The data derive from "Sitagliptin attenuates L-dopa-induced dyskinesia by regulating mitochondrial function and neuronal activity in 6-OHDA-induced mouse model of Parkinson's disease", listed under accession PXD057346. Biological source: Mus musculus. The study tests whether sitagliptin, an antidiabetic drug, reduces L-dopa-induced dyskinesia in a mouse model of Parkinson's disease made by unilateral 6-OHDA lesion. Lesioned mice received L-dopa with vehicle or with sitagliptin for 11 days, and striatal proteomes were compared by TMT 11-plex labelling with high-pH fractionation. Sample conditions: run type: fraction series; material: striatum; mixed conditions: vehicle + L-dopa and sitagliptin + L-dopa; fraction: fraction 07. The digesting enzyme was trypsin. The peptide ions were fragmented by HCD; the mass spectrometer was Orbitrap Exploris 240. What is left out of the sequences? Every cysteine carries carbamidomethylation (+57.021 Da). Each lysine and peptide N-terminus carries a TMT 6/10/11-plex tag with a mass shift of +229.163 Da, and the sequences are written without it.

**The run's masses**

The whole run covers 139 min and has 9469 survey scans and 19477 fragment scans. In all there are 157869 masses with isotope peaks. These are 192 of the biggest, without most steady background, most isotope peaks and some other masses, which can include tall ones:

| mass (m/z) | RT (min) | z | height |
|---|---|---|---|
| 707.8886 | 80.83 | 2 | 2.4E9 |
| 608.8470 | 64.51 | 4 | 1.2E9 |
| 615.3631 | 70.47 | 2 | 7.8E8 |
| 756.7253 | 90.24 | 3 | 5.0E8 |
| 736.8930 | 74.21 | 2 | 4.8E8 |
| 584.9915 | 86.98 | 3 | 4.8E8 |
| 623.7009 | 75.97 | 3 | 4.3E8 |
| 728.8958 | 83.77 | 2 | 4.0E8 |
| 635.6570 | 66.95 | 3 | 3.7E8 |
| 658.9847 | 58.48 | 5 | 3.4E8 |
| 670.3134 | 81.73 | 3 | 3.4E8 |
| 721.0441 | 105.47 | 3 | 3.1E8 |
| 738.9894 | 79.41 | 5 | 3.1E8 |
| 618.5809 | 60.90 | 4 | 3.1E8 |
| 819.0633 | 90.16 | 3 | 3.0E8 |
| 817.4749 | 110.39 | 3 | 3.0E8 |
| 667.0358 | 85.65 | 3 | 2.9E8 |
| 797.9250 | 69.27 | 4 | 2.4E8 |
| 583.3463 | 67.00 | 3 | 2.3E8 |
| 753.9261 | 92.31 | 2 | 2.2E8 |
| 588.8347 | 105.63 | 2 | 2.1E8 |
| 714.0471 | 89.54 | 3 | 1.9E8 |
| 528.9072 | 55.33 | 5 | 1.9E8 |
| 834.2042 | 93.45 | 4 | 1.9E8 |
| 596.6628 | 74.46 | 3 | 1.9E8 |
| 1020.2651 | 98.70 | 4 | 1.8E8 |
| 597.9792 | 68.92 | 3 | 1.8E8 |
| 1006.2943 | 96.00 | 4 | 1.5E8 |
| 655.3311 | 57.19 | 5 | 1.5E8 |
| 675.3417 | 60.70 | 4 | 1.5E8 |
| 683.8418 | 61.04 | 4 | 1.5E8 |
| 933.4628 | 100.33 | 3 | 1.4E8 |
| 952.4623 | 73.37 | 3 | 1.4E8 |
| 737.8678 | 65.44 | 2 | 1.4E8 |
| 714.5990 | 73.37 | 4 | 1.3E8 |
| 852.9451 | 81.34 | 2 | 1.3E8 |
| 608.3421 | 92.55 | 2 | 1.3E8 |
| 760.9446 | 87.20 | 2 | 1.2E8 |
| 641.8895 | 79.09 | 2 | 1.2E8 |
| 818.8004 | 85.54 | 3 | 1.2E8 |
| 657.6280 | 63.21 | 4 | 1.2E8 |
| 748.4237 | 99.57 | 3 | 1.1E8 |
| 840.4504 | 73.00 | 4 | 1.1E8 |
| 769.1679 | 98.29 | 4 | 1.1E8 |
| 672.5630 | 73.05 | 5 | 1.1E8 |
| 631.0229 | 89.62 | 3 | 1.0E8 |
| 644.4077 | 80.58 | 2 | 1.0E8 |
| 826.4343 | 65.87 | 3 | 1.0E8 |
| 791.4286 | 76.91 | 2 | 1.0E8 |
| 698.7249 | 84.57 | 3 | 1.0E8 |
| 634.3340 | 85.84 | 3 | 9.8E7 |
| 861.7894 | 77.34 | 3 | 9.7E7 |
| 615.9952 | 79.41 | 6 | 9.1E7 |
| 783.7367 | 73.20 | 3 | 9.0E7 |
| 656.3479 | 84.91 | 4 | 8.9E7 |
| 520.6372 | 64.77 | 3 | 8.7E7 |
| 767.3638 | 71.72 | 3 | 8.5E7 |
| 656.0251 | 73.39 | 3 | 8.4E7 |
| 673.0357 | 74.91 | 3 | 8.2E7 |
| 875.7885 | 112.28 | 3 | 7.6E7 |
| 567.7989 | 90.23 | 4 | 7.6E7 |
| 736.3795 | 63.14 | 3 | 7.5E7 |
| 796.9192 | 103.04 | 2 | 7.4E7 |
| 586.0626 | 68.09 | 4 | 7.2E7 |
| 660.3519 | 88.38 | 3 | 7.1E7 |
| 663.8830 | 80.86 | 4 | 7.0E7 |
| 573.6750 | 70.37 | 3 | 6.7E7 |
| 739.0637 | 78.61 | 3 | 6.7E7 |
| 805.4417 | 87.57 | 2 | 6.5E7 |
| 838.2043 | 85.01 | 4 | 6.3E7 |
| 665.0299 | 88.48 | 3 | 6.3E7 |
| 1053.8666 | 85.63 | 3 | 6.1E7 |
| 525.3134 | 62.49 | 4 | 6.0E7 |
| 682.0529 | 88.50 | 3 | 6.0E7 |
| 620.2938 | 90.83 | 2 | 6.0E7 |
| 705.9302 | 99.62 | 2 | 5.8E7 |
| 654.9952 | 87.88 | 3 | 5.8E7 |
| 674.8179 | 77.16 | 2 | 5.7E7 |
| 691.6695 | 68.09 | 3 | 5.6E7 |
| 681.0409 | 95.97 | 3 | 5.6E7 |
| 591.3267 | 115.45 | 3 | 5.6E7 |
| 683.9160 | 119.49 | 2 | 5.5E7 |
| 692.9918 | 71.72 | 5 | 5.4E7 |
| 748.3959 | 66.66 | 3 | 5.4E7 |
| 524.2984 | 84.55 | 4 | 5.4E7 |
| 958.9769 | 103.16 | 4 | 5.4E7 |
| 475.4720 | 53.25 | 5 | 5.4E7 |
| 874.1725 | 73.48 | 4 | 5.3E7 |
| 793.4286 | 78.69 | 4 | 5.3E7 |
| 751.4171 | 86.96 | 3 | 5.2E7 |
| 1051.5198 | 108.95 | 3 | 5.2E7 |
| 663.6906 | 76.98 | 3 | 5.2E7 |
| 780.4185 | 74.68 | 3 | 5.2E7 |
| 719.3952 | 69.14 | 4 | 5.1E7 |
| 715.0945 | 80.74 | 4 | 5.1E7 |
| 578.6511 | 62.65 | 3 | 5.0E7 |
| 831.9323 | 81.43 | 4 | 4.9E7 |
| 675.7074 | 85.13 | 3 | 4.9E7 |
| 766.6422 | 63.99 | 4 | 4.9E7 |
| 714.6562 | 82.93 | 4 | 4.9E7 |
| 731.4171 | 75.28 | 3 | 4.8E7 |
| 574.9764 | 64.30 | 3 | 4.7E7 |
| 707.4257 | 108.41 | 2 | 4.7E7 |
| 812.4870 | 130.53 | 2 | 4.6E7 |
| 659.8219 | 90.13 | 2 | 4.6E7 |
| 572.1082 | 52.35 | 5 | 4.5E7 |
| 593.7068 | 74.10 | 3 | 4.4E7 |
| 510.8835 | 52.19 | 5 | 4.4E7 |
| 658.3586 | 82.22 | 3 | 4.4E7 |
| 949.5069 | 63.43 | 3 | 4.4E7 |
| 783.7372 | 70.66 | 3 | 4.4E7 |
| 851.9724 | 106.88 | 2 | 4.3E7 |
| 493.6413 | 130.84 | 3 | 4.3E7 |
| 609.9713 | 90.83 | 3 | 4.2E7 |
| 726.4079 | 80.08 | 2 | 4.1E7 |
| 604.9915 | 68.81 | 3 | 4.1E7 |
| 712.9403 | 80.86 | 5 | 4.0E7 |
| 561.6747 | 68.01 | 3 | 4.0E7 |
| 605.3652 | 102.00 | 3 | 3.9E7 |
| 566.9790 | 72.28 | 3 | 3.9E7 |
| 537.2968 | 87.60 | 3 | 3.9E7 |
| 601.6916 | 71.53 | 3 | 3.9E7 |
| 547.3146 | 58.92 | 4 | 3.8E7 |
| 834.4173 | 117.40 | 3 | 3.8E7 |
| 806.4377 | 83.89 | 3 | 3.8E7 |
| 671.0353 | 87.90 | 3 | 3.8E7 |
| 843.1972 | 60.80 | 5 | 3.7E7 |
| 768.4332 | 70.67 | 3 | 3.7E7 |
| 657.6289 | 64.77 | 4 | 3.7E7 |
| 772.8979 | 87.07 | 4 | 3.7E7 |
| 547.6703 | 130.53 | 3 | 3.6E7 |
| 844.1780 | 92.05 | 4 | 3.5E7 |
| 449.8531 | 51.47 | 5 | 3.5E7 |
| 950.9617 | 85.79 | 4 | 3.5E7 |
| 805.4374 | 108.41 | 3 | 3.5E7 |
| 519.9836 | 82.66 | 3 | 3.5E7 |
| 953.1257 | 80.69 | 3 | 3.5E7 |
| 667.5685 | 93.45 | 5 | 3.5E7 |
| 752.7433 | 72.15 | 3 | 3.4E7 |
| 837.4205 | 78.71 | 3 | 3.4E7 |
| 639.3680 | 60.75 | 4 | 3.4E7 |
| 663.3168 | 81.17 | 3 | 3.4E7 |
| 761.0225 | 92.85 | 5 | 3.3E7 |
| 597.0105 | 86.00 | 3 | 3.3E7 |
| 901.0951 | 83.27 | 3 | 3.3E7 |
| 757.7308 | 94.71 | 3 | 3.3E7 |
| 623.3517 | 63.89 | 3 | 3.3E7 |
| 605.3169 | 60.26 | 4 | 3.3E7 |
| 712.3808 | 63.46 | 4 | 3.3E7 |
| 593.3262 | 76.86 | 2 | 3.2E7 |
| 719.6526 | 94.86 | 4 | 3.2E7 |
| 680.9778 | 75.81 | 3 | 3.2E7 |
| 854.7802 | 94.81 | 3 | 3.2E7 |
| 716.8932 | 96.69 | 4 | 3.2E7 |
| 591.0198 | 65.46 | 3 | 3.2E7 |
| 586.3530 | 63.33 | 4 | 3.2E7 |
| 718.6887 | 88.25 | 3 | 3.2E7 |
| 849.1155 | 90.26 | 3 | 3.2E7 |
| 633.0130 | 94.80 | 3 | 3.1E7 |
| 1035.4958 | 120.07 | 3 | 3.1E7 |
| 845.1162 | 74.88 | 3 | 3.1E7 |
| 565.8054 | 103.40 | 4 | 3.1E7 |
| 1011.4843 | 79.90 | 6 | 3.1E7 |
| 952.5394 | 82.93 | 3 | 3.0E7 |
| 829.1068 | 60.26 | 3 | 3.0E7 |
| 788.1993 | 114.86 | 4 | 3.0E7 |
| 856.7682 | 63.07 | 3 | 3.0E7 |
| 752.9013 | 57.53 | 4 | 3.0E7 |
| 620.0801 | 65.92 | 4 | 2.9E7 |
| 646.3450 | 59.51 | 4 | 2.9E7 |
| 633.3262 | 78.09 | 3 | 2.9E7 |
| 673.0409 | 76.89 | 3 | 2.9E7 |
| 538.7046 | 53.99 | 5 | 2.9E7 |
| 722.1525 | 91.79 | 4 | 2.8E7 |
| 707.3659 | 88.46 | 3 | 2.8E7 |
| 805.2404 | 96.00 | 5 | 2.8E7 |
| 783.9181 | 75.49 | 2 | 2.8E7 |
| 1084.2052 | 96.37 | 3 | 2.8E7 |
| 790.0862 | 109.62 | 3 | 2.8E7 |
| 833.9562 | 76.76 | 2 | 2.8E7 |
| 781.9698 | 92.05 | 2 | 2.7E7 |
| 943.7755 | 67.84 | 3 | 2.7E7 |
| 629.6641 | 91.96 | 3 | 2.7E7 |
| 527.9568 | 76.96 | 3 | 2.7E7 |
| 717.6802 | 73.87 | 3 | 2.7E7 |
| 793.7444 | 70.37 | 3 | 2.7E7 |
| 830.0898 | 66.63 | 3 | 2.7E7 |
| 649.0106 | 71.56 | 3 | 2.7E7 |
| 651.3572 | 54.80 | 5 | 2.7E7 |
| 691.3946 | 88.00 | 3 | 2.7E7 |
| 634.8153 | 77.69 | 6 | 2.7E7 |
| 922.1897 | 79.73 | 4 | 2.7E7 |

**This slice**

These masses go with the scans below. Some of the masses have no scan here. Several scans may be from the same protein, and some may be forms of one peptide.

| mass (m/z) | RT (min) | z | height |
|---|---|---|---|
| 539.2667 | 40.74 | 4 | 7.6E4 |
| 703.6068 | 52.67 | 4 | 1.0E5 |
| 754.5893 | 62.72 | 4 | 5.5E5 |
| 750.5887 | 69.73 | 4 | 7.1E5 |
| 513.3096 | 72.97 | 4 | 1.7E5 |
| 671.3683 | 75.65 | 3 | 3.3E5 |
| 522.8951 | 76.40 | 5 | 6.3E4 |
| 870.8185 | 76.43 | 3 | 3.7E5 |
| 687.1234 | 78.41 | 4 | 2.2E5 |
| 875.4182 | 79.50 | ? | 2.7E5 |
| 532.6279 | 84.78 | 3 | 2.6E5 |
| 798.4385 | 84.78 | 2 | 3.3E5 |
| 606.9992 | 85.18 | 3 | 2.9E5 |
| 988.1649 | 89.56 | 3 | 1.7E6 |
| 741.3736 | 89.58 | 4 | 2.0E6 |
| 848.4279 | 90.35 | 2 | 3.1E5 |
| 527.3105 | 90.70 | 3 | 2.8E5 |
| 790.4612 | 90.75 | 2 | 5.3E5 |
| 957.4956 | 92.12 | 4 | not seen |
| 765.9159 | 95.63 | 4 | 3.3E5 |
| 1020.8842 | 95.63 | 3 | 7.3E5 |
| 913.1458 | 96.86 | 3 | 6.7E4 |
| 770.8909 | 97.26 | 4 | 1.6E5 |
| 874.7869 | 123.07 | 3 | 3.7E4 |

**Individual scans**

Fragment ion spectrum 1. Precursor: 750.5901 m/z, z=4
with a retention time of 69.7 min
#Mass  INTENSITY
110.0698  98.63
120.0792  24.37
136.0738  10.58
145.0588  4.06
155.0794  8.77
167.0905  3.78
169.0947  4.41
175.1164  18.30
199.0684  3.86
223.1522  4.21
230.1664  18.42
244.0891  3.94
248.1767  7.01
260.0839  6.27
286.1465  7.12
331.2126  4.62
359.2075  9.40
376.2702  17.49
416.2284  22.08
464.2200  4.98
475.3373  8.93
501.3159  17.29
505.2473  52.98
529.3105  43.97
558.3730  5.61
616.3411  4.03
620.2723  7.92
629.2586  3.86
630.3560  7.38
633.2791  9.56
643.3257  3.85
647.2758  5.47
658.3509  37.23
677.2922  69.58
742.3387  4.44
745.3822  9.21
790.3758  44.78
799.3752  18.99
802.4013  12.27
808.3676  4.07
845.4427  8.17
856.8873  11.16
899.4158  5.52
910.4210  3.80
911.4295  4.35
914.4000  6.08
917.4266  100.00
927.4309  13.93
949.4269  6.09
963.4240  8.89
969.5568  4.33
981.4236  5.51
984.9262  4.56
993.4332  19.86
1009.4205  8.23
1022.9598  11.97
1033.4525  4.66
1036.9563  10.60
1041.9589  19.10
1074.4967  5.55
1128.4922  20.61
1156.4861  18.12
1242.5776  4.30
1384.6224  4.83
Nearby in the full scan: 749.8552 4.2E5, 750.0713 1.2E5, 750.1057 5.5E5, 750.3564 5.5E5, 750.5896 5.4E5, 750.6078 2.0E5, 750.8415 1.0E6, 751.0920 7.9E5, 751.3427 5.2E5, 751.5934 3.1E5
Suggested sequence: EGIESGDPGTDDGRFYFHLGDAMQR - near certain, 99%
From: Aspartyl/asparaginyl beta-hydroxylase (Asph, Q8BSY0)
Fragment ions: y1 (175.12) | y4 (505.25) | y5 (620.27) | y6 (677.29) | y7 (790.38) | y8 (927.43) | y8(2+) (464.22) | y9 (1074.50) | y11 (1384.62) | y13(2+) (799.38) | y14(2+) (856.89) | y15(2+) (914.40) | y17(2+) (993.43) | y18(2+) (1041.96) | b1 (359.21) | b2 (416.23) | b3 (529.31) | b4 (658.35) | b5 (745.38) | b6 (802.40) | b7 (917.43) | b14(2+) (808.37) | b16(2+) (963.42) | b17(2+) (1036.96) | y2-NH3 (286.15) | y17-NH3(2+) (984.93) | y18-NH3(2+) (1033.45) | b7-H2O (899.42) | a1 (331.21) | a3 (501.32) | a4 (630.36) | int. SG (145.06) | int. PG (155.08) | int. GDA (244.09) | int. SGD (260.08) | immonium H (110.07) | immonium F (120.08) | immonium Y (136.07) | whole tag (230.17)

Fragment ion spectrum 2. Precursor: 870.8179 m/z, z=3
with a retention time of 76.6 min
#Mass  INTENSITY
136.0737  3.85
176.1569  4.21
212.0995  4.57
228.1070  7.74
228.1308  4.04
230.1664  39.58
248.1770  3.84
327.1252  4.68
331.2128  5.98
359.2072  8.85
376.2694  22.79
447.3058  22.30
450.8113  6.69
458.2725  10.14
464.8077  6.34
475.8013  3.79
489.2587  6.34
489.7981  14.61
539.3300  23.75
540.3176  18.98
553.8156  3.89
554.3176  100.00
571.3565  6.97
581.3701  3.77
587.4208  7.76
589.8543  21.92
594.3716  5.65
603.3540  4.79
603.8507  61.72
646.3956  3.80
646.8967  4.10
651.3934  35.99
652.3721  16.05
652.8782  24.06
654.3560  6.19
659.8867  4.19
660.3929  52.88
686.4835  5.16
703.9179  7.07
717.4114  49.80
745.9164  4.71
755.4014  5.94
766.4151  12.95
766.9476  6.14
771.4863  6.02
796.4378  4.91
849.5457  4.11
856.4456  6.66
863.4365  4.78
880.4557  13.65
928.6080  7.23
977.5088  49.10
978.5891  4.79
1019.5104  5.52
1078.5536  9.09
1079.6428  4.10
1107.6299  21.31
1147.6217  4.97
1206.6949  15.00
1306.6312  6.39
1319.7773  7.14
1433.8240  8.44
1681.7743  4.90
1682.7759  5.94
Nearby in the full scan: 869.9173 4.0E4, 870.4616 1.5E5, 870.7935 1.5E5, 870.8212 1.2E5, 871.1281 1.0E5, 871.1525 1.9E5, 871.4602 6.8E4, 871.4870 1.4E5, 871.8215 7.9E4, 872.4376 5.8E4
Suggested sequence: KVYEEVLNVTPNDGFAK - near certain, 99%
From: Aspartyl/asparaginyl beta-hydroxylase (Asph, Q8BSY0)
Fragment ions: y1 (376.27) | y2 (447.31) | y3 (594.37) | y4 (651.39) | y5 (766.42) | y6 (880.46) | y7 (977.51) | y7(2+) (489.26) | y8 (1078.55) | b1 (587.42) | b2 (686.48) | b3 (849.55) | b4 (978.59) | b4(2+) (489.80) | b5 (1107.63) | b5(2+) (554.32) | b6 (1206.69) | b6(2+) (603.85) | b7 (1319.78) | b7(2+) (660.39) | b8 (1433.82) | b8(2+) (717.41) | b9(2+) (766.95) | y6-NH3 (863.44) | int. PN (212.10) | int. LN (228.13) | int. PND (327.13) | immonium Y (136.07) | whole tag (230.17)

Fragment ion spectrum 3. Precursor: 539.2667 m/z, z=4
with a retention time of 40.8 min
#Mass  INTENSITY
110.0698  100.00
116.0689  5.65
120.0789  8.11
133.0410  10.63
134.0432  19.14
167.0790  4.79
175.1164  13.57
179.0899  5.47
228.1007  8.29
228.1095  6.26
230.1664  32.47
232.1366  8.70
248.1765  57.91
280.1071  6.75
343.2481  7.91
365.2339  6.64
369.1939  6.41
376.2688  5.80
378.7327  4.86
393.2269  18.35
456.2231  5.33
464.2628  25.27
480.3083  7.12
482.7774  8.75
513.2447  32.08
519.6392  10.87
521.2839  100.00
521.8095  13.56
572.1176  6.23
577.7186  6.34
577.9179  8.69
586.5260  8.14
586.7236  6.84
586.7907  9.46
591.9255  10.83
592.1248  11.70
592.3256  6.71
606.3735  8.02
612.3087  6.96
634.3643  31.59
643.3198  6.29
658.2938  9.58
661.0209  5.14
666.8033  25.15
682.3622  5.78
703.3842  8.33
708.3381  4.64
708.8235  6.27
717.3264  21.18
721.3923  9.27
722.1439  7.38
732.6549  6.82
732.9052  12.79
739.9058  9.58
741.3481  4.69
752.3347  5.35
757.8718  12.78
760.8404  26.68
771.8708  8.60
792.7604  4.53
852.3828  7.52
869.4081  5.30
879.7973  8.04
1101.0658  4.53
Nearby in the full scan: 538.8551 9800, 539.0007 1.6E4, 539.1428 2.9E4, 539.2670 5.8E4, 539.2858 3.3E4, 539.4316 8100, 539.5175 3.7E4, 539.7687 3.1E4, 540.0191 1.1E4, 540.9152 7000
Suggested sequence: YAGLSTCFRQEVGSHGR - near certain, 99%
From: Serine--tRNA ligase, cytoplasmic (Sars1, P26638)
Fragment ions: y1 (175.12) | y2 (232.14) | y3 (369.19) | y4 (456.22) | y5 (513.24) | y6 (612.31) | y7 (741.35) | y8 (869.41) | y10(2+) (586.79) | y11(2+) (666.80) | y12(2+) (717.33) | y13(2+) (760.84) | b1 (393.23) | b2 (464.26) | b3 (521.28) | b4 (634.36) | b5 (721.39) | b9(2+) (643.32) | b11(2+) (771.87) | y8-NH3 (852.38) | y11-NH3(2+) (658.29) | y13-NH3(2+) (752.33) | b5-H2O (703.38) | a1 (365.23) | a4 (606.37) | immonium H (110.07) | immonium F (120.08) | immonium C(cam) (133.04) | whole tag (230.17)

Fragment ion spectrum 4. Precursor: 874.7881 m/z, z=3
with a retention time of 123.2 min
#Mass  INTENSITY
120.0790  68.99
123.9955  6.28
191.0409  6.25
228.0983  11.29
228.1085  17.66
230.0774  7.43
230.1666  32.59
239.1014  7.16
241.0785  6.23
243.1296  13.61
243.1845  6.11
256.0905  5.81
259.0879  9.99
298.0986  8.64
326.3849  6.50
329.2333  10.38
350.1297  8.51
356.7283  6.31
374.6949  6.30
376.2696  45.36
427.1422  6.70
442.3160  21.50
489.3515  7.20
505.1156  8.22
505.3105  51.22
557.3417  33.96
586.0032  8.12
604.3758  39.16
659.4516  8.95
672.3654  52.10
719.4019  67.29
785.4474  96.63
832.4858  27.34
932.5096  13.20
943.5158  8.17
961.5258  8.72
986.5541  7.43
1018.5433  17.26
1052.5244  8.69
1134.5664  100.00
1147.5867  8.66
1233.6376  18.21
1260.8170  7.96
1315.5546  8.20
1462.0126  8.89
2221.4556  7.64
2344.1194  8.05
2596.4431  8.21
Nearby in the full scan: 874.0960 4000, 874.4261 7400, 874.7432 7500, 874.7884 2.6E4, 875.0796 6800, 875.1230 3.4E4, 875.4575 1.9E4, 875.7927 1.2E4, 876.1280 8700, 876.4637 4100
Suggested sequence: VIN(+0.98)DIFSDVLEEGELDVEK - near certain, 99%
From: Anillin (Anln, Q8K298)
Fragment ions: y1 (376.27) | y2 (505.31) | y3 (604.38) | y4 (719.40) | y5 (832.49) | y6 (961.53) | y7 (1018.54) | y8 (1147.59) | b1 (329.23) | b2 (442.32) | b3 (557.34) | b4 (672.37) | b5 (785.45) | b6 (932.51) | b8 (1134.57) | b9 (1233.64) | y6-H2O (943.52) | int. EE-H2O (241.08) | int. LE (243.13) | int. EE (259.09) | int. FSD (350.13) | immonium F (120.08) | whole tag (230.17)

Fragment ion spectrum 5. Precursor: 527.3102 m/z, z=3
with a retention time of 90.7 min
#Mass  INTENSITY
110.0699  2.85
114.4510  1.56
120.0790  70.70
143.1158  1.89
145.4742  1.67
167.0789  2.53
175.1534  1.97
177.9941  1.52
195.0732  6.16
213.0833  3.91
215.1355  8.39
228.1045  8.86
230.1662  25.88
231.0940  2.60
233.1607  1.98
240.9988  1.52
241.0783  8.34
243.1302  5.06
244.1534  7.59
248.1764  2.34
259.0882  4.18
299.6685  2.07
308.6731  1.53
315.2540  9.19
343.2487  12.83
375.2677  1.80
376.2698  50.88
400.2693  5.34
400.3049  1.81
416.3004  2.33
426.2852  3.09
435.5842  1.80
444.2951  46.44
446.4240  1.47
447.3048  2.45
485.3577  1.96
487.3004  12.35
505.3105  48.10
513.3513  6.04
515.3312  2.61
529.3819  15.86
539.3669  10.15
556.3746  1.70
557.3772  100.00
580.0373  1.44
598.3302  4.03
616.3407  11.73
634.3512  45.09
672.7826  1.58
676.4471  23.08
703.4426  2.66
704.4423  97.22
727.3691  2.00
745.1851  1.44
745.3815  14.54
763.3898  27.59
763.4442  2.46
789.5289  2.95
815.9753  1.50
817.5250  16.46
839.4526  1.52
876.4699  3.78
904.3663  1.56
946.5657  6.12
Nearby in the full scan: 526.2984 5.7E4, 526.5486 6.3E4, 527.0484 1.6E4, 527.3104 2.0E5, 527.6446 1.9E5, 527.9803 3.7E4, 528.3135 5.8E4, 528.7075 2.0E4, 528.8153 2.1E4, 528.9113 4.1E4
Suggested sequence: ITLFLEEEK - near certain, 99%
From: Anillin (Anln, Q8K298)
Fragment ions: y1 (376.27) | y2 (505.31) | y3 (634.35) | y4 (763.39) | y5 (876.47) | b1 (343.25) | b2 (444.30) | b3 (557.38) | b4 (704.44) | b5 (817.53) | b6 (946.57) | y2-H2O (487.30) | y2-H2O(2+) (244.15) | y3-H2O (616.34) | y3-H2O(2+) (308.67) | y4-H2O (745.38) | b2-H2O (426.29) | b3-H2O (539.37) | a1 (315.25) | a2 (416.30) | a3 (529.38) | a4 (676.45) | a5 (789.53) | int. TL (215.14) | int. EE-CO (231.09) | int. EE-H2O (241.08) | int. LE (243.13) | int. EE (259.09) | immonium F (120.08) | whole tag (230.17)

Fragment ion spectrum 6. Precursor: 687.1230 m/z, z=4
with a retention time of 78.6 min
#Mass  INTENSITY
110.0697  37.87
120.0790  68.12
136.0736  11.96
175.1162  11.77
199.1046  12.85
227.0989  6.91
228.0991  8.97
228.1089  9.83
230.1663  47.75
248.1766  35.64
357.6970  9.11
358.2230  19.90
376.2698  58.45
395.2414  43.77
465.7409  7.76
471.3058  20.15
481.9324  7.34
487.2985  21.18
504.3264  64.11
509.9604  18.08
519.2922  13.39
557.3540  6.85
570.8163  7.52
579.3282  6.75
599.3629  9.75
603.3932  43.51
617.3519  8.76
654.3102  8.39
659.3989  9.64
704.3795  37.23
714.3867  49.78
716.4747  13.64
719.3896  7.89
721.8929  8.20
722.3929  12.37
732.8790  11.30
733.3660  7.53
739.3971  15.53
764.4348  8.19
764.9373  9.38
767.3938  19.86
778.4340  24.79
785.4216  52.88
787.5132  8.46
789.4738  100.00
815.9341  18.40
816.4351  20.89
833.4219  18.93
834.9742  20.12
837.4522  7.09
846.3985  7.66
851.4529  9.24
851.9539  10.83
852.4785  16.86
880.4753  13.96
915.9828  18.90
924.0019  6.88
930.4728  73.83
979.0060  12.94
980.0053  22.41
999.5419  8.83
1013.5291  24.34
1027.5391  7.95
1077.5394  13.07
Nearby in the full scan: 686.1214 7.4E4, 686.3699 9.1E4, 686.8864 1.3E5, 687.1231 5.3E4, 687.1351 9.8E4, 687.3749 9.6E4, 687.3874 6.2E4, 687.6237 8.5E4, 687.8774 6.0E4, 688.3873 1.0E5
Suggested sequence: KSDPRDPTSLLFPESELSIR - very likely, 90%
From: Zinc transporter ZIP11 (Slc39a11, Q8BWY7)
Fragment ions: y1 (175.12) | y5 (617.35) | y6 (704.38) | y7 (833.42) | y8 (930.47) | y8(2+) (465.74) | y9 (1077.54) | y17(2+) (979.01) | b3 (789.47) | b3(2+) (395.24) | b6(2+) (579.33) | b9(2+) (721.89) | b10(2+) (778.43) | b10(3+) (519.29) | b11(2+) (834.97) | b6-NH3(2+) (570.82) | int. PRDPTS (654.31) | immonium F (120.08) | whole tag (230.17) | b9(2+) isotope (722.39)

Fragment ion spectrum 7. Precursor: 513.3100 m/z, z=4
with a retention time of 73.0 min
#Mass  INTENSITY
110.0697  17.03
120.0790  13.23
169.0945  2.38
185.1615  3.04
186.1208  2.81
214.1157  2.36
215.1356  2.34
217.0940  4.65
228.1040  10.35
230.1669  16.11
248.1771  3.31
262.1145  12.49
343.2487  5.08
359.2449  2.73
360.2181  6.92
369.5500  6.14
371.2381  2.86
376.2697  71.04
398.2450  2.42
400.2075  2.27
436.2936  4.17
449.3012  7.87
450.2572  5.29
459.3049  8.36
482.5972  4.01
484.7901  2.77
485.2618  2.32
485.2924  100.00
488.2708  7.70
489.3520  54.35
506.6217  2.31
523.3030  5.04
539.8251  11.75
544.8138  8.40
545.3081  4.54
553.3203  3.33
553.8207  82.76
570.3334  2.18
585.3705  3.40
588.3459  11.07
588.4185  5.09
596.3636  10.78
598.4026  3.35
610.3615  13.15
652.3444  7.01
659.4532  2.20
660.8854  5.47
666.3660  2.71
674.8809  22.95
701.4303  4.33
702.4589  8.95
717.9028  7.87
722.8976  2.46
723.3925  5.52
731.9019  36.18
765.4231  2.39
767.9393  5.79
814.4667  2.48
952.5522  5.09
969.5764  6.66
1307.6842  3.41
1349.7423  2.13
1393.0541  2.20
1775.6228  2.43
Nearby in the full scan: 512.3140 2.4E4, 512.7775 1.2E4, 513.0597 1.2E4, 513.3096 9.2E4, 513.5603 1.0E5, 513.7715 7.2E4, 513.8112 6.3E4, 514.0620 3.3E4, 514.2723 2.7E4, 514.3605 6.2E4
Suggested sequence: IIERLDHLENVIK - near certain, 99%
From: Polypeptide N-acetylgalactosaminyltransferase 18 (Galnt18, Q8K1B9)
Fragment ions: y1 (376.27) | y2 (489.35) | y3 (588.42) | y4 (702.46) | b1 (343.25) | b3 (585.37) | b4(2+) (371.24) | b6 (969.58) | b6(2+) (485.29) | b7(2+) (553.82) | b7(3+) (369.55) | b8(2+) (610.36) | b9(2+) (674.88) | b9(3+) (450.26) | b10(2+) (731.90) | b10(3+) (488.27) | y1-NH3 (359.24) | y5-NH3 (814.47) | b6-NH3 (952.55) | b7-H2O(2+) (544.81) | b7-NH3(2+) (545.31) | b9-NH3(2+) (666.37) | b10-H2O(2+) (722.90) | b10-NH3(2+) (723.39) | int. NV-CO (186.12) | int. NV (214.12) | immonium H (110.07) | whole tag (230.17)

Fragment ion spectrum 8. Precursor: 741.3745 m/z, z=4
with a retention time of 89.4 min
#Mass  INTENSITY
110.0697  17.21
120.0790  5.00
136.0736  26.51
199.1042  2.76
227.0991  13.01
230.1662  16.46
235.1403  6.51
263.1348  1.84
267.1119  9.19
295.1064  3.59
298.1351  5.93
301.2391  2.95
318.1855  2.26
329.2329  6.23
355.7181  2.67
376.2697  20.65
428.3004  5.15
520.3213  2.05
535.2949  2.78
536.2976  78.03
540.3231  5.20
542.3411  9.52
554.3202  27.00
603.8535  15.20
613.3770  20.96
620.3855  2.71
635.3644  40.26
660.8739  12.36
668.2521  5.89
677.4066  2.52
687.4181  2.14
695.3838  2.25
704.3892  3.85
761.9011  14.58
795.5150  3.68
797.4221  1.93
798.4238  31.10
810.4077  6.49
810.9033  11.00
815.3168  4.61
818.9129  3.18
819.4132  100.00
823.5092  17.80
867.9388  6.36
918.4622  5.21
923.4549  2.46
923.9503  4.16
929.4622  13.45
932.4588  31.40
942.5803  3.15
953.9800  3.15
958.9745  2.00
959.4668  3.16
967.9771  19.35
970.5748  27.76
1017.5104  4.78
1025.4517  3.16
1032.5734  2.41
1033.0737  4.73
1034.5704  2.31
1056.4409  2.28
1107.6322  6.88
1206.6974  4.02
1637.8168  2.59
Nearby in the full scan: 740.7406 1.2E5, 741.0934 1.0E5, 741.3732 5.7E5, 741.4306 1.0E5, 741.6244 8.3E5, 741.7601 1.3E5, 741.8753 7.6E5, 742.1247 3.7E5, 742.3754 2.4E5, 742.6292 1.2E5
Suggested sequence: VVNAPIFHVNSDDPEAVMYVCK - near certain, 99%
From: 2-oxoglutarate dehydrogenase complex component E1 (Ogdh, Q60597)
Fragment ions: y1 (376.27) | y2 (536.30) | y3 (635.36) | y3(2+) (318.19) | y4 (798.42) | y5 (929.46) | b1 (329.23) | b2 (428.30) | b3 (542.34) | b4 (613.38) | b6 (823.51) | b7 (970.57) | b8 (1107.63) | b8(2+) (554.32) | b9 (1206.70) | b9(2+) (603.85) | b10(2+) (660.87) | b11(2+) (704.39) | b12(2+) (761.90) | b13 (1637.82) | b13(2+) (819.41) | b14(2+) (867.94) | b15(2+) (932.46) | b16(2+) (967.98) | b17(2+) (1017.51) | b11-H2O(2+) (695.38) | b13-H2O(2+) (810.41) | b13-NH3(2+) (810.90) | b15-H2O(2+) (923.45) | b15-NH3(2+) (923.95) | b16-H2O(2+) (958.97) | b16-NH3(2+) (959.47) | a1 (301.24) | a6 (795.52) | a7 (942.58) | int. PE-CO (199.10) | int. PE (227.10) | int. YV-CO (235.14) | int. YV (263.13) | int. MY-CO (267.11) | int. MY (295.11) | int. PEA (298.14) | immonium H (110.07) | immonium F (120.08) | immonium Y (136.07) | whole tag (230.17)

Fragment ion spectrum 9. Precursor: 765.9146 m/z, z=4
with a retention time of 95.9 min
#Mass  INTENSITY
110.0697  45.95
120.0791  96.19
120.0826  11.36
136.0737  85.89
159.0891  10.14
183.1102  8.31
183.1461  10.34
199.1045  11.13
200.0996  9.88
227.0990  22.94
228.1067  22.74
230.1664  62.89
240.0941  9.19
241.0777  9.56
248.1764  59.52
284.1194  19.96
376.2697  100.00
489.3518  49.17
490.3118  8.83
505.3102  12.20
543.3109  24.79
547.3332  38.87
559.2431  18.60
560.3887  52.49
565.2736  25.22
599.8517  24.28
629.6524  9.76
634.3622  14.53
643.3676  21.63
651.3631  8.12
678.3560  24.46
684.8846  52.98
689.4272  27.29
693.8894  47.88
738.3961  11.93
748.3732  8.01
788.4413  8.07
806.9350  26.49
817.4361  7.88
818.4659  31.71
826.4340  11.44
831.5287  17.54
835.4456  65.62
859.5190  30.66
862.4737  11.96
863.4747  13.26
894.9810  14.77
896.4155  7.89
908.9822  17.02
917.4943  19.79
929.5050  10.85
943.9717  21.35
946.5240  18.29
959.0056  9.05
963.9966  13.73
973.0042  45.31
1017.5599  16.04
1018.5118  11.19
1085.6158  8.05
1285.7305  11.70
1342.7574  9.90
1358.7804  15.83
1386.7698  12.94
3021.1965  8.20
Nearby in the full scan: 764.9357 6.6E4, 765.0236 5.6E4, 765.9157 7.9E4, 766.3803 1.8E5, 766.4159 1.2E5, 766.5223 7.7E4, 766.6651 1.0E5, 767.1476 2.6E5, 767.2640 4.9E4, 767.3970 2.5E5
Suggested sequence: RGLFGVPELSTPEGFQVAQEEALK - near certain, 99%
From: Mitochondrial intermediate peptidase (Mipep, A6H611)
Fragment ions: y1 (376.27) | y2 (489.35) | y3 (560.39) | y4 (689.43) | y5 (818.47) | y6 (946.52) | y7 (1017.56) | b6 (859.52) | b8 (1085.62) | b8(2+) (543.31) | b9(2+) (599.85) | b10 (1285.73) | b10(2+) (643.37) | b11 (1386.77) | b11(2+) (693.89) | b13(2+) (806.94) | b14(2+) (835.45) | b15(2+) (908.98) | b16(2+) (973.00) | y6-NH3 (929.51) | b10-H2O(2+) (634.36) | b11-H2O(2+) (684.88) | b14-H2O(2+) (826.43) | b16-H2O(2+) (964.00) | a6 (831.53) | a11 (1358.78) | int. TP (199.10) | int. AQ (200.10) | int. PE (227.10) | int. PEG (284.12) | int. PEGFQ (559.24) | immonium F (120.08) | whole tag (230.17)

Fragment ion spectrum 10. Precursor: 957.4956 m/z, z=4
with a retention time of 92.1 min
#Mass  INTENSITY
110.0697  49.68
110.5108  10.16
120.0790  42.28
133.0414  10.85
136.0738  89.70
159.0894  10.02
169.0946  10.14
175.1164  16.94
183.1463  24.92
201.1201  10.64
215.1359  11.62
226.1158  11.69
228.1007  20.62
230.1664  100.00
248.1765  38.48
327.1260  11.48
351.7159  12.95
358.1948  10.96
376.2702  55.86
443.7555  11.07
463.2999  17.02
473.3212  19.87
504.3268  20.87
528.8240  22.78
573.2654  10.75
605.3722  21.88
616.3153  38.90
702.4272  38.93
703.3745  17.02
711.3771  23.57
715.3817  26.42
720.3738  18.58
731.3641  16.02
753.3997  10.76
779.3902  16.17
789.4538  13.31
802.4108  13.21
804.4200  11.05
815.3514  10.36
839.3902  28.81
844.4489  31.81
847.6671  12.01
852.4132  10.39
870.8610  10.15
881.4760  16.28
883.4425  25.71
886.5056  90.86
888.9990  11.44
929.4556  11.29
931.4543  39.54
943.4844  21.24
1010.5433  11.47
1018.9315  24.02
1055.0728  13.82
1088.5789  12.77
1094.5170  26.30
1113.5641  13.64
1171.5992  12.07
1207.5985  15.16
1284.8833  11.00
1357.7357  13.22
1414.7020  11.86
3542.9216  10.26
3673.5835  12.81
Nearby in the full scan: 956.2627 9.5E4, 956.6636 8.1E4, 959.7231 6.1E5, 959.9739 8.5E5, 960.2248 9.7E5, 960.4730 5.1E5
Suggested sequence: SGNQVSEYISNTFLDKQNDVEIPSPTQK selected as M+1 - likely, 70% / SGNQVSEYISNTFLDKQN(+0.98)DVEIPSPTQK - long shot, 10% / SGNQVSEYISN(+0.98)TFLDKQNDVEIPSPTQK - long shot, 10%
From: Phosphodiesterase (Pde4b, B1AWC9)
Fragment ions (top candidate): y1 (376.27) | y2 (504.33) | y3 (605.37) | y4 (702.43) | y4(2+) (351.72) | y5 (789.45) | y6 (886.51) | y6(2+) (443.76) | y25(3+) (1113.56) | b4 (616.32) | b5 (715.38) | b6 (802.41) | b7 (931.45) | b8 (1094.52) | b9 (1207.60) | y11-NH3(2+) (720.37) | int. IS (201.12) | immonium F (120.08) | immonium Y (136.07) | whole tag (230.17)

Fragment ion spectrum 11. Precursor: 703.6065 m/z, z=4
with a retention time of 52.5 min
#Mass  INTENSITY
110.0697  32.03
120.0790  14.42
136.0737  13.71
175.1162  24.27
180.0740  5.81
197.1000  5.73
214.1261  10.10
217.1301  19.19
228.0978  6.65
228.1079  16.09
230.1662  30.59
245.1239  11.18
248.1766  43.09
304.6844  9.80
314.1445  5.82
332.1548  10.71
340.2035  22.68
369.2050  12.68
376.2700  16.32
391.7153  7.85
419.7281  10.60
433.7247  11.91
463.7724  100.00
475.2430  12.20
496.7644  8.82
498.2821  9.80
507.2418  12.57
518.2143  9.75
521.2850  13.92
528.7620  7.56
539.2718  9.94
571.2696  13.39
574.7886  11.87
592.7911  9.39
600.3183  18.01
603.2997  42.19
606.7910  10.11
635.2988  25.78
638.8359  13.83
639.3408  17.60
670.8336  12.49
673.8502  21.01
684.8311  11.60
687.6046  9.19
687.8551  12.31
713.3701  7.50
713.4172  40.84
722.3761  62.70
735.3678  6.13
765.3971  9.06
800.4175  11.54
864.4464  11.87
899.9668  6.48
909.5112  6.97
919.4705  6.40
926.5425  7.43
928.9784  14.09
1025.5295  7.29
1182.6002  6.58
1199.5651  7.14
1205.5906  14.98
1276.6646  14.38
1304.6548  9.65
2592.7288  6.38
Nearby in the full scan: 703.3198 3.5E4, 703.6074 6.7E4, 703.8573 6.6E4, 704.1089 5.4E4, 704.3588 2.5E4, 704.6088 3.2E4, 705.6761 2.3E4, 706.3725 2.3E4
Suggested sequence: RSYETM(+15.99)AGAGVPFSAN(+0.98)GRPLASGIR - near certain, 99%
From: Metastasis-associated protein MTA2 (Mta2, Q9R190)
Fragment ions: y1 (175.12) | y7 (713.42) | y9 (926.54) | y9(2+) (463.77) | y10(2+) (521.29) | y12(2+) (600.32) | y13(2+) (673.85) | y14(2+) (722.38) | y16(2+) (800.42) | y18(2+) (864.45) | y19(2+) (899.97) | b4 (765.40) | b5(2+) (433.72) | b6(2+) (507.24) | b8(2+) (571.27) | b9(2+) (606.79) | b10(2+) (635.30) | b11(2+) (684.83) | y9-NH3 (909.51) | y12-NH3 (1182.60) | y14-H2O(2+) (713.37) | b10-CH4SO (1205.59) | b11-CH4SO (1304.65) | precursor-CH4SO(4+) (687.60) | int. GR (214.13) | int. PF-CO (217.13) | int. PF (245.12) | int. PFS-H2O (314.14) | int. PFS (332.15) | int. PLAS (369.21) | int. PFSAN(+0.98) (518.21) | immonium F (120.08) | immonium Y (136.07) | whole tag (230.17) | precursor-CH4SO(4+) isotope (687.86)

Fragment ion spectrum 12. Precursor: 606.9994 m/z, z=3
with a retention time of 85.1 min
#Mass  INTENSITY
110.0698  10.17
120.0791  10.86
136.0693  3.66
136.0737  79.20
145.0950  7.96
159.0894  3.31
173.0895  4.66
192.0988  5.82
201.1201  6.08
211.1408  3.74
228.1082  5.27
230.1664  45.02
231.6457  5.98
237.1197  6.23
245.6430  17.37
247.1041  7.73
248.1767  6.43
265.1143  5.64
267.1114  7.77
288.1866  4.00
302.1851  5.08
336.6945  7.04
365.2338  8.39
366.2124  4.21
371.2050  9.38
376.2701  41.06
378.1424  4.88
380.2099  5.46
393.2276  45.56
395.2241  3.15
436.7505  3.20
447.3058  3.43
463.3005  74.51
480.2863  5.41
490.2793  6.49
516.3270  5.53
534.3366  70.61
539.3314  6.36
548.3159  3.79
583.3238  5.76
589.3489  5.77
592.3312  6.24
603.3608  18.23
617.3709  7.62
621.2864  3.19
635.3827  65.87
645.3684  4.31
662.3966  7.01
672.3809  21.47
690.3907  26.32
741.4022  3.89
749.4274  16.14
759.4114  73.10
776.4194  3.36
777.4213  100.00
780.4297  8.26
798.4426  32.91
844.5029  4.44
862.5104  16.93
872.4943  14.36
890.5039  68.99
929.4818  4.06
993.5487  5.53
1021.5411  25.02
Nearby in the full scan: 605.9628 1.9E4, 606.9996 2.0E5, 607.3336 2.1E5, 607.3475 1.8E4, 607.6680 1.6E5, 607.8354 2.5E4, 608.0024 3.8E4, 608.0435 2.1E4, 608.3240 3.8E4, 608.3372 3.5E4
Suggested sequence: YPLSSLMYTASK - near certain, 99%
From: Soluble lamin-associated protein of 75 kDa (Fam169a, Q5XG69)
Fragment ions: y1 (376.27) | y2 (463.30) | y3 (534.34) | y4 (635.38) | y5 (798.44) | y6 (929.48) | b1 (393.23) | b2 (490.28) | b3 (603.36) | b4 (690.39) | b5 (777.42) | b6 (890.50) | b7 (1021.54) | y3-H2O (516.33) | y4-H2O (617.37) | y5-H2O (780.43) | b4-H2O (672.38) | b5-H2O (759.41) | b6-H2O (872.49) | a1 (365.23) | a4 (662.40) | a5 (749.43) | a6 (862.51) | a7 (993.55) | int. TA-CO (145.10) | int. TA (173.09) | int. LS (201.12) | int. PL (211.14) | int. YT-CO (237.12) | int. YT-H2O (247.10) | int. YT (265.11) | immonium Y (136.07) | whole tag (230.17)

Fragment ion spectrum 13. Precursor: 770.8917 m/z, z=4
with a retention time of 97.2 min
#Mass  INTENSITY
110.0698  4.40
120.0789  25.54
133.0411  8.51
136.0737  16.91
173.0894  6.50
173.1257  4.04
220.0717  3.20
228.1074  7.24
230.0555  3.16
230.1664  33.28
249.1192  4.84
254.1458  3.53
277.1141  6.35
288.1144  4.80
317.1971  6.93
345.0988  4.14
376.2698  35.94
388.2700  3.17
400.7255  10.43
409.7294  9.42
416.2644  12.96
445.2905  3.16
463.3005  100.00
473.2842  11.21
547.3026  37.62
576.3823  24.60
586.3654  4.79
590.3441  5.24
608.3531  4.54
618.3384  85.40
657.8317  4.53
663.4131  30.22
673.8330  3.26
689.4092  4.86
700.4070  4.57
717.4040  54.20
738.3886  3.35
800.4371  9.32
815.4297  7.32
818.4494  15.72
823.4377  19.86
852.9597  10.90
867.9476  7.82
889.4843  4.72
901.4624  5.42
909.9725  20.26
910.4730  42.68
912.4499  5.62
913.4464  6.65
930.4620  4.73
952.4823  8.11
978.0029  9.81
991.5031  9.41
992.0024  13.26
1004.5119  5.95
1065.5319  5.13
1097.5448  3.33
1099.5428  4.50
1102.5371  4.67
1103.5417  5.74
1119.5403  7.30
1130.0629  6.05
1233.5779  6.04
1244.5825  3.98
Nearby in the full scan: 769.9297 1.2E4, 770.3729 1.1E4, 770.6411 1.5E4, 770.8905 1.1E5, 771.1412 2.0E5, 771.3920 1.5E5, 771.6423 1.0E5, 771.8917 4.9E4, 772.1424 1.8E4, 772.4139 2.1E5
Suggested sequence: SVMAVTADDNLKDYFECSLSK - near certain, 99%
From: Phosphodiesterase (Pde4b, B1AWC9)
Fragment ions: y1 (376.27) | y2 (463.30) | y3 (576.38) | y4 (663.41) | y5 (823.44) | y6 (952.48) | y7 (1099.54) | y10(2+) (867.95) | b1 (317.20) | b2 (416.26) | b3 (547.30) | b4 (618.34) | b5 (717.40) | b6 (818.45) | b7 (889.48) | b8 (1004.51) | b9 (1119.54) | b10 (1233.58) | b13(2+) (909.97) | b14(2+) (991.50) | y2-H2O (445.29) | b6-H2O (800.44) | b13-NH3(2+) (901.46) | b18-NH3(2+) (1244.58) | a2 (388.27) | a4 (590.34) | a5 (689.41) | int. TA (173.09) | int. FE-CO (249.12) | int. FE (277.11) | int. TAD (288.11) | int. DDN (345.10) | int. KD (473.28) | int. LKD (586.37) | int. DNLK (700.41) | immonium F (120.08) | immonium C(cam) (133.04) | immonium Y (136.07) | whole tag (230.17) | b13(2+) isotope (910.47) | b14(2+) isotope (992.00)

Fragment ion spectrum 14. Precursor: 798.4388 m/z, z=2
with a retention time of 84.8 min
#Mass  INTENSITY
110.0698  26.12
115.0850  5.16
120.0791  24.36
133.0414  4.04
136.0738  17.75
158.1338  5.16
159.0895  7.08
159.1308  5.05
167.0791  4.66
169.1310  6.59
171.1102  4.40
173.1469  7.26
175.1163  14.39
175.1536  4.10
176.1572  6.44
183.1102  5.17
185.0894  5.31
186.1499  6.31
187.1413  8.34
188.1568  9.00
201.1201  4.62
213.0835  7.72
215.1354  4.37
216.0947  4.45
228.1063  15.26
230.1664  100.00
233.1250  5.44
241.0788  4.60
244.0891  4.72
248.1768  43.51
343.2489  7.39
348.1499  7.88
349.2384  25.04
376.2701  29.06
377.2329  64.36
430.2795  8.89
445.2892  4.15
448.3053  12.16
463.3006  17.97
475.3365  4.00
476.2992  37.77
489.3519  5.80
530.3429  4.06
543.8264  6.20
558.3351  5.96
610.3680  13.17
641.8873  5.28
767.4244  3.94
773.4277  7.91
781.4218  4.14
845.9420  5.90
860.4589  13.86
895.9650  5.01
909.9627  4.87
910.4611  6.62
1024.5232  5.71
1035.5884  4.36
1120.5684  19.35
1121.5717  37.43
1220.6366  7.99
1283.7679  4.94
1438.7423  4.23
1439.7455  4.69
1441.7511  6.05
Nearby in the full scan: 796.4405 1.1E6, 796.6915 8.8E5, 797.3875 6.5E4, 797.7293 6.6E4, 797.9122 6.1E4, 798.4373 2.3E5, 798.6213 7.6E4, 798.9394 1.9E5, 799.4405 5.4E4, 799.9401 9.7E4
Suggested sequence: FVPYSYFSK - near certain, 99%
From: Oxysterol-binding protein 2 (Osbp2, Q5QNQ6)
Fragment ions: y1 (376.27) | y2 (463.30) | y3 (610.37) | y4 (773.43) | y5 (860.46) | y7 (1120.57) | b1 (377.23) | b2 (476.30) | y2-H2O (445.29) | a1 (349.24) | a2 (448.31) | int. PYS (348.15) | immonium F (120.08) | immonium Y (136.07) | whole tag (230.17)

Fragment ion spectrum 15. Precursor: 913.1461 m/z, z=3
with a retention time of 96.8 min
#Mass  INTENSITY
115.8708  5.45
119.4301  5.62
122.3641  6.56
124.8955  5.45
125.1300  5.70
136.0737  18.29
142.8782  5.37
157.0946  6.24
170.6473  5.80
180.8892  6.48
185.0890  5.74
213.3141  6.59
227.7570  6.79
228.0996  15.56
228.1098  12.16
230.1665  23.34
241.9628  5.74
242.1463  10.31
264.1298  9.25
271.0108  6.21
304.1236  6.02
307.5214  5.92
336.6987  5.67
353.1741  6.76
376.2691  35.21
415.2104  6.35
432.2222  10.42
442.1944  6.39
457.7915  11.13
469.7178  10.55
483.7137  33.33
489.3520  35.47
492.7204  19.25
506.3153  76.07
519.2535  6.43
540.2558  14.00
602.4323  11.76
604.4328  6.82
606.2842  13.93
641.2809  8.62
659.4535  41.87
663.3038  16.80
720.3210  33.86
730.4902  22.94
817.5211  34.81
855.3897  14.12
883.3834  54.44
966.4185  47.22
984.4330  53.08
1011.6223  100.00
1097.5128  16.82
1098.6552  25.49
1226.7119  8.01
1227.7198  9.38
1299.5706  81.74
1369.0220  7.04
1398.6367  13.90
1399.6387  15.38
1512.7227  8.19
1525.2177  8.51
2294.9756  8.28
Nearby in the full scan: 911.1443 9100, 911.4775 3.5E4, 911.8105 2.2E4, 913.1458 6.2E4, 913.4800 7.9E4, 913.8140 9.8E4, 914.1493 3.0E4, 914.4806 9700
Suggested sequence: SDSSGGYTLSDVIQSPPSAGLLK - near certain, 99%
From: Inhibitor of Bruton tyrosine kinase (Ibtk, Q6ZPR6)
Fragment ions: y1 (376.27) | y2 (489.35) | y3 (602.43) | y4 (659.45) | y5 (730.49) | y6 (817.52) | y7(2+) (457.79) | y8 (1011.62) | y8(2+) (506.32) | y9 (1098.66) | y10 (1226.71) | b2 (432.22) | b3 (519.25) | b4 (606.28) | b5 (663.30) | b6 (720.32) | b7 (883.38) | b8 (984.43) | b9 (1097.51) | b11 (1299.57) | b12 (1398.64) | b8-H2O (966.42) | a7 (855.39) | int. SP-CO (157.09) | int. SP (185.09) | int. IQ (242.15) | int. PPSA (353.17) | int. LSDV (415.21) | immonium Y (136.07) | whole tag (230.17) | y10 isotope (1227.72) | b12 isotope (1399.64)

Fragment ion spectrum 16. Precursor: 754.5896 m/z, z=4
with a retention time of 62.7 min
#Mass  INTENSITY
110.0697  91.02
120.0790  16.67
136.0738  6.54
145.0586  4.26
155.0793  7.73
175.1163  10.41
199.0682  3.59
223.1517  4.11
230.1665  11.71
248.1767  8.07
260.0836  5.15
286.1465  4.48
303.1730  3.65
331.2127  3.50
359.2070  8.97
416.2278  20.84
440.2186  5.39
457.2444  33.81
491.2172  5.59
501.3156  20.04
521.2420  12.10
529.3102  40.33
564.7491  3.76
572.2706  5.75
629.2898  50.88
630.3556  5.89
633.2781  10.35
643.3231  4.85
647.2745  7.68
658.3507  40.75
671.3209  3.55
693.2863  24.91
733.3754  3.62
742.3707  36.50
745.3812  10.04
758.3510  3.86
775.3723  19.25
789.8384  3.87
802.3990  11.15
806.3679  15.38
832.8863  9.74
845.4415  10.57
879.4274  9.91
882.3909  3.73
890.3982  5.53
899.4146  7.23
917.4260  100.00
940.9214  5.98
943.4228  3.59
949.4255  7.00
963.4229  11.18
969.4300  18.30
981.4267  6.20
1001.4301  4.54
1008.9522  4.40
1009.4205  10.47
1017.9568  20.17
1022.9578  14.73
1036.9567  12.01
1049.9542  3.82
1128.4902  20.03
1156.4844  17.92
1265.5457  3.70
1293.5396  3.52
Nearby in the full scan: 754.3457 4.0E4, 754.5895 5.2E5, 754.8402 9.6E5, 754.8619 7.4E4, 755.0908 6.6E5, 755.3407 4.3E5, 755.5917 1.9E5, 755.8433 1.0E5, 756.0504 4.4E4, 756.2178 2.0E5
Against scan 1, the neutral mass is about 16.00 Da heavier. The peaks in common include that scan's b3, b4, b5, b6, b7, b16(2+), b17(2+) and y1. Shifted by that mass, divided by the ion's charge: scan 1's y4 to 521.24, y6 to 693.29, y7 to 806.37, y8 to 943.42, y17(2+) to 1001.43.
Suggested sequence: EGIESGDPGTDDGRFYFHLGDAM(+15.99)QR - near certain, 99%
From: Aspartyl/asparaginyl beta-hydroxylase (Asph, Q8BSY0)
Fragment ions: y1 (175.12) | y2 (303.17) | y4 (521.24) | y6 (693.29) | y7 (806.37) | y8 (943.42) | y17(2+) (1001.43) | y18(2+) (1049.95) | b1 (359.21) | b2 (416.23) | b3 (529.31) | b4 (658.35) | b5 (745.38) | b6 (802.40) | b7 (917.43) | b16(2+) (963.42) | b17(2+) (1036.96) | y2-NH3 (286.15) | y4-CH4SO (457.24) | y5-CH4SO (572.27) | y6-CH4SO (629.29) | y7-CH4SO (742.37) | y8-CH4SO (879.43) | y17-CH4SO(2+) (969.43) | y18-CH4SO(2+) (1017.96) | b7-H2O (899.41) | a1 (331.21) | a3 (501.32) | a4 (630.36) | int. SG (145.06) | int. PG (155.08) | int. SGD (260.08) | immonium H (110.07) | immonium F (120.08) | immonium Y (136.07) | whole tag (230.17)

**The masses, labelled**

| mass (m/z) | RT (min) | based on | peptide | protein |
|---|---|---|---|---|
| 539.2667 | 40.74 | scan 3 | YAGLSTCFRQEVGSHGR | Sars1 |
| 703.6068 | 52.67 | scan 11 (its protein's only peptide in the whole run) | RSYETM(+15.99)AGAGVPFSAN(+0.98)GRPLASGIR | Mta2 (rests on one peptide) |
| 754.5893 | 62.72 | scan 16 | EGIESGDPGTDDGRFYFHLGDAM(+15.99)QR | Asph |
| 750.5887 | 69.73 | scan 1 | EGIESGDPGTDDGRFYFHLGDAMQR | Asph |
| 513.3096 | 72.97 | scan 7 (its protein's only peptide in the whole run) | IIERLDHLENVIK | Galnt18 (rests on one peptide) |
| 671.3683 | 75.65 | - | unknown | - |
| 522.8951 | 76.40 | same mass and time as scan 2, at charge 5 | KVYEEVLNVTPNDGFAK | Asph |
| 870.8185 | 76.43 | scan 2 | KVYEEVLNVTPNDGFAK | Asph |
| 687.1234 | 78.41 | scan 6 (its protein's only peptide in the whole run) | KSDPRDPTSLLFPESELSIR | Slc39a11 (rests on one peptide) |
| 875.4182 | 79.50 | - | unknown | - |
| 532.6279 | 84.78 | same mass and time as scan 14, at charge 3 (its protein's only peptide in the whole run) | FVPYSYFSK | Osbp2 (rests on one peptide) |
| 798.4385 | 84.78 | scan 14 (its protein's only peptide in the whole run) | FVPYSYFSK | Osbp2 (rests on one peptide) |
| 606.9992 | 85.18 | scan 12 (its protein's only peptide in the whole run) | YPLSSLMYTASK | Fam169a (rests on one peptide) |
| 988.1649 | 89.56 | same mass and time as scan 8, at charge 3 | VVNAPIFHVNSDDPEAVMYVCK | Ogdh |
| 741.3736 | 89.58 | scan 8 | VVNAPIFHVNSDDPEAVMYVCK | Ogdh |
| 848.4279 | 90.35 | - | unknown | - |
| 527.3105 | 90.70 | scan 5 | ITLFLEEEK | Anln |
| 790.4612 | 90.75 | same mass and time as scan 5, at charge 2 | ITLFLEEEK | Anln |
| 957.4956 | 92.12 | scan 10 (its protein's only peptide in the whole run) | SGNQVSEYISNTFLDKQNDVEIPSPTQK selected as M+1 (uncertain) | Pde4b (rests on one peptide) |
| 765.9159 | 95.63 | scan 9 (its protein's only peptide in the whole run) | RGLFGVPELSTPEGFQVAQEEALK | Mipep (rests on one peptide) |
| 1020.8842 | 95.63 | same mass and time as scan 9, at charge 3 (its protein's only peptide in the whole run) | RGLFGVPELSTPEGFQVAQEEALK | Mipep (rests on one peptide) |
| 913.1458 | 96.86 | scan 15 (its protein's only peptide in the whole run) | SDSSGGYTLSDVIQSPPSAGLLK | Ibtk (rests on one peptide) |
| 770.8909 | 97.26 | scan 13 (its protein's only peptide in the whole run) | SVMAVTADDNLKDYFECSLSK | Pde4b (rests on one peptide) |
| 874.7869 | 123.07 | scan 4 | VIN(+0.98)DIFSDVLEEGELDVEK | Anln |

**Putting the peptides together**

- Scans 1, 2 and 16: 2 peptides of Aspartyl/asparaginyl beta-hydroxylase (Asph, Q8BSY0). These scans cover residues 458-474 and 496-520 of its 741 residues.
- Scans 4 and 5: 2 peptides of Anillin (Anln, Q8K298). These scans cover residues 517-525 and 559-577 of its 1121 residues.
- Scans 10 and 13: 2 peptides of Phosphodiesterase (Pde4b, B1AWC9). These scans cover residues 6-26 and 267-294 of its 736 residues.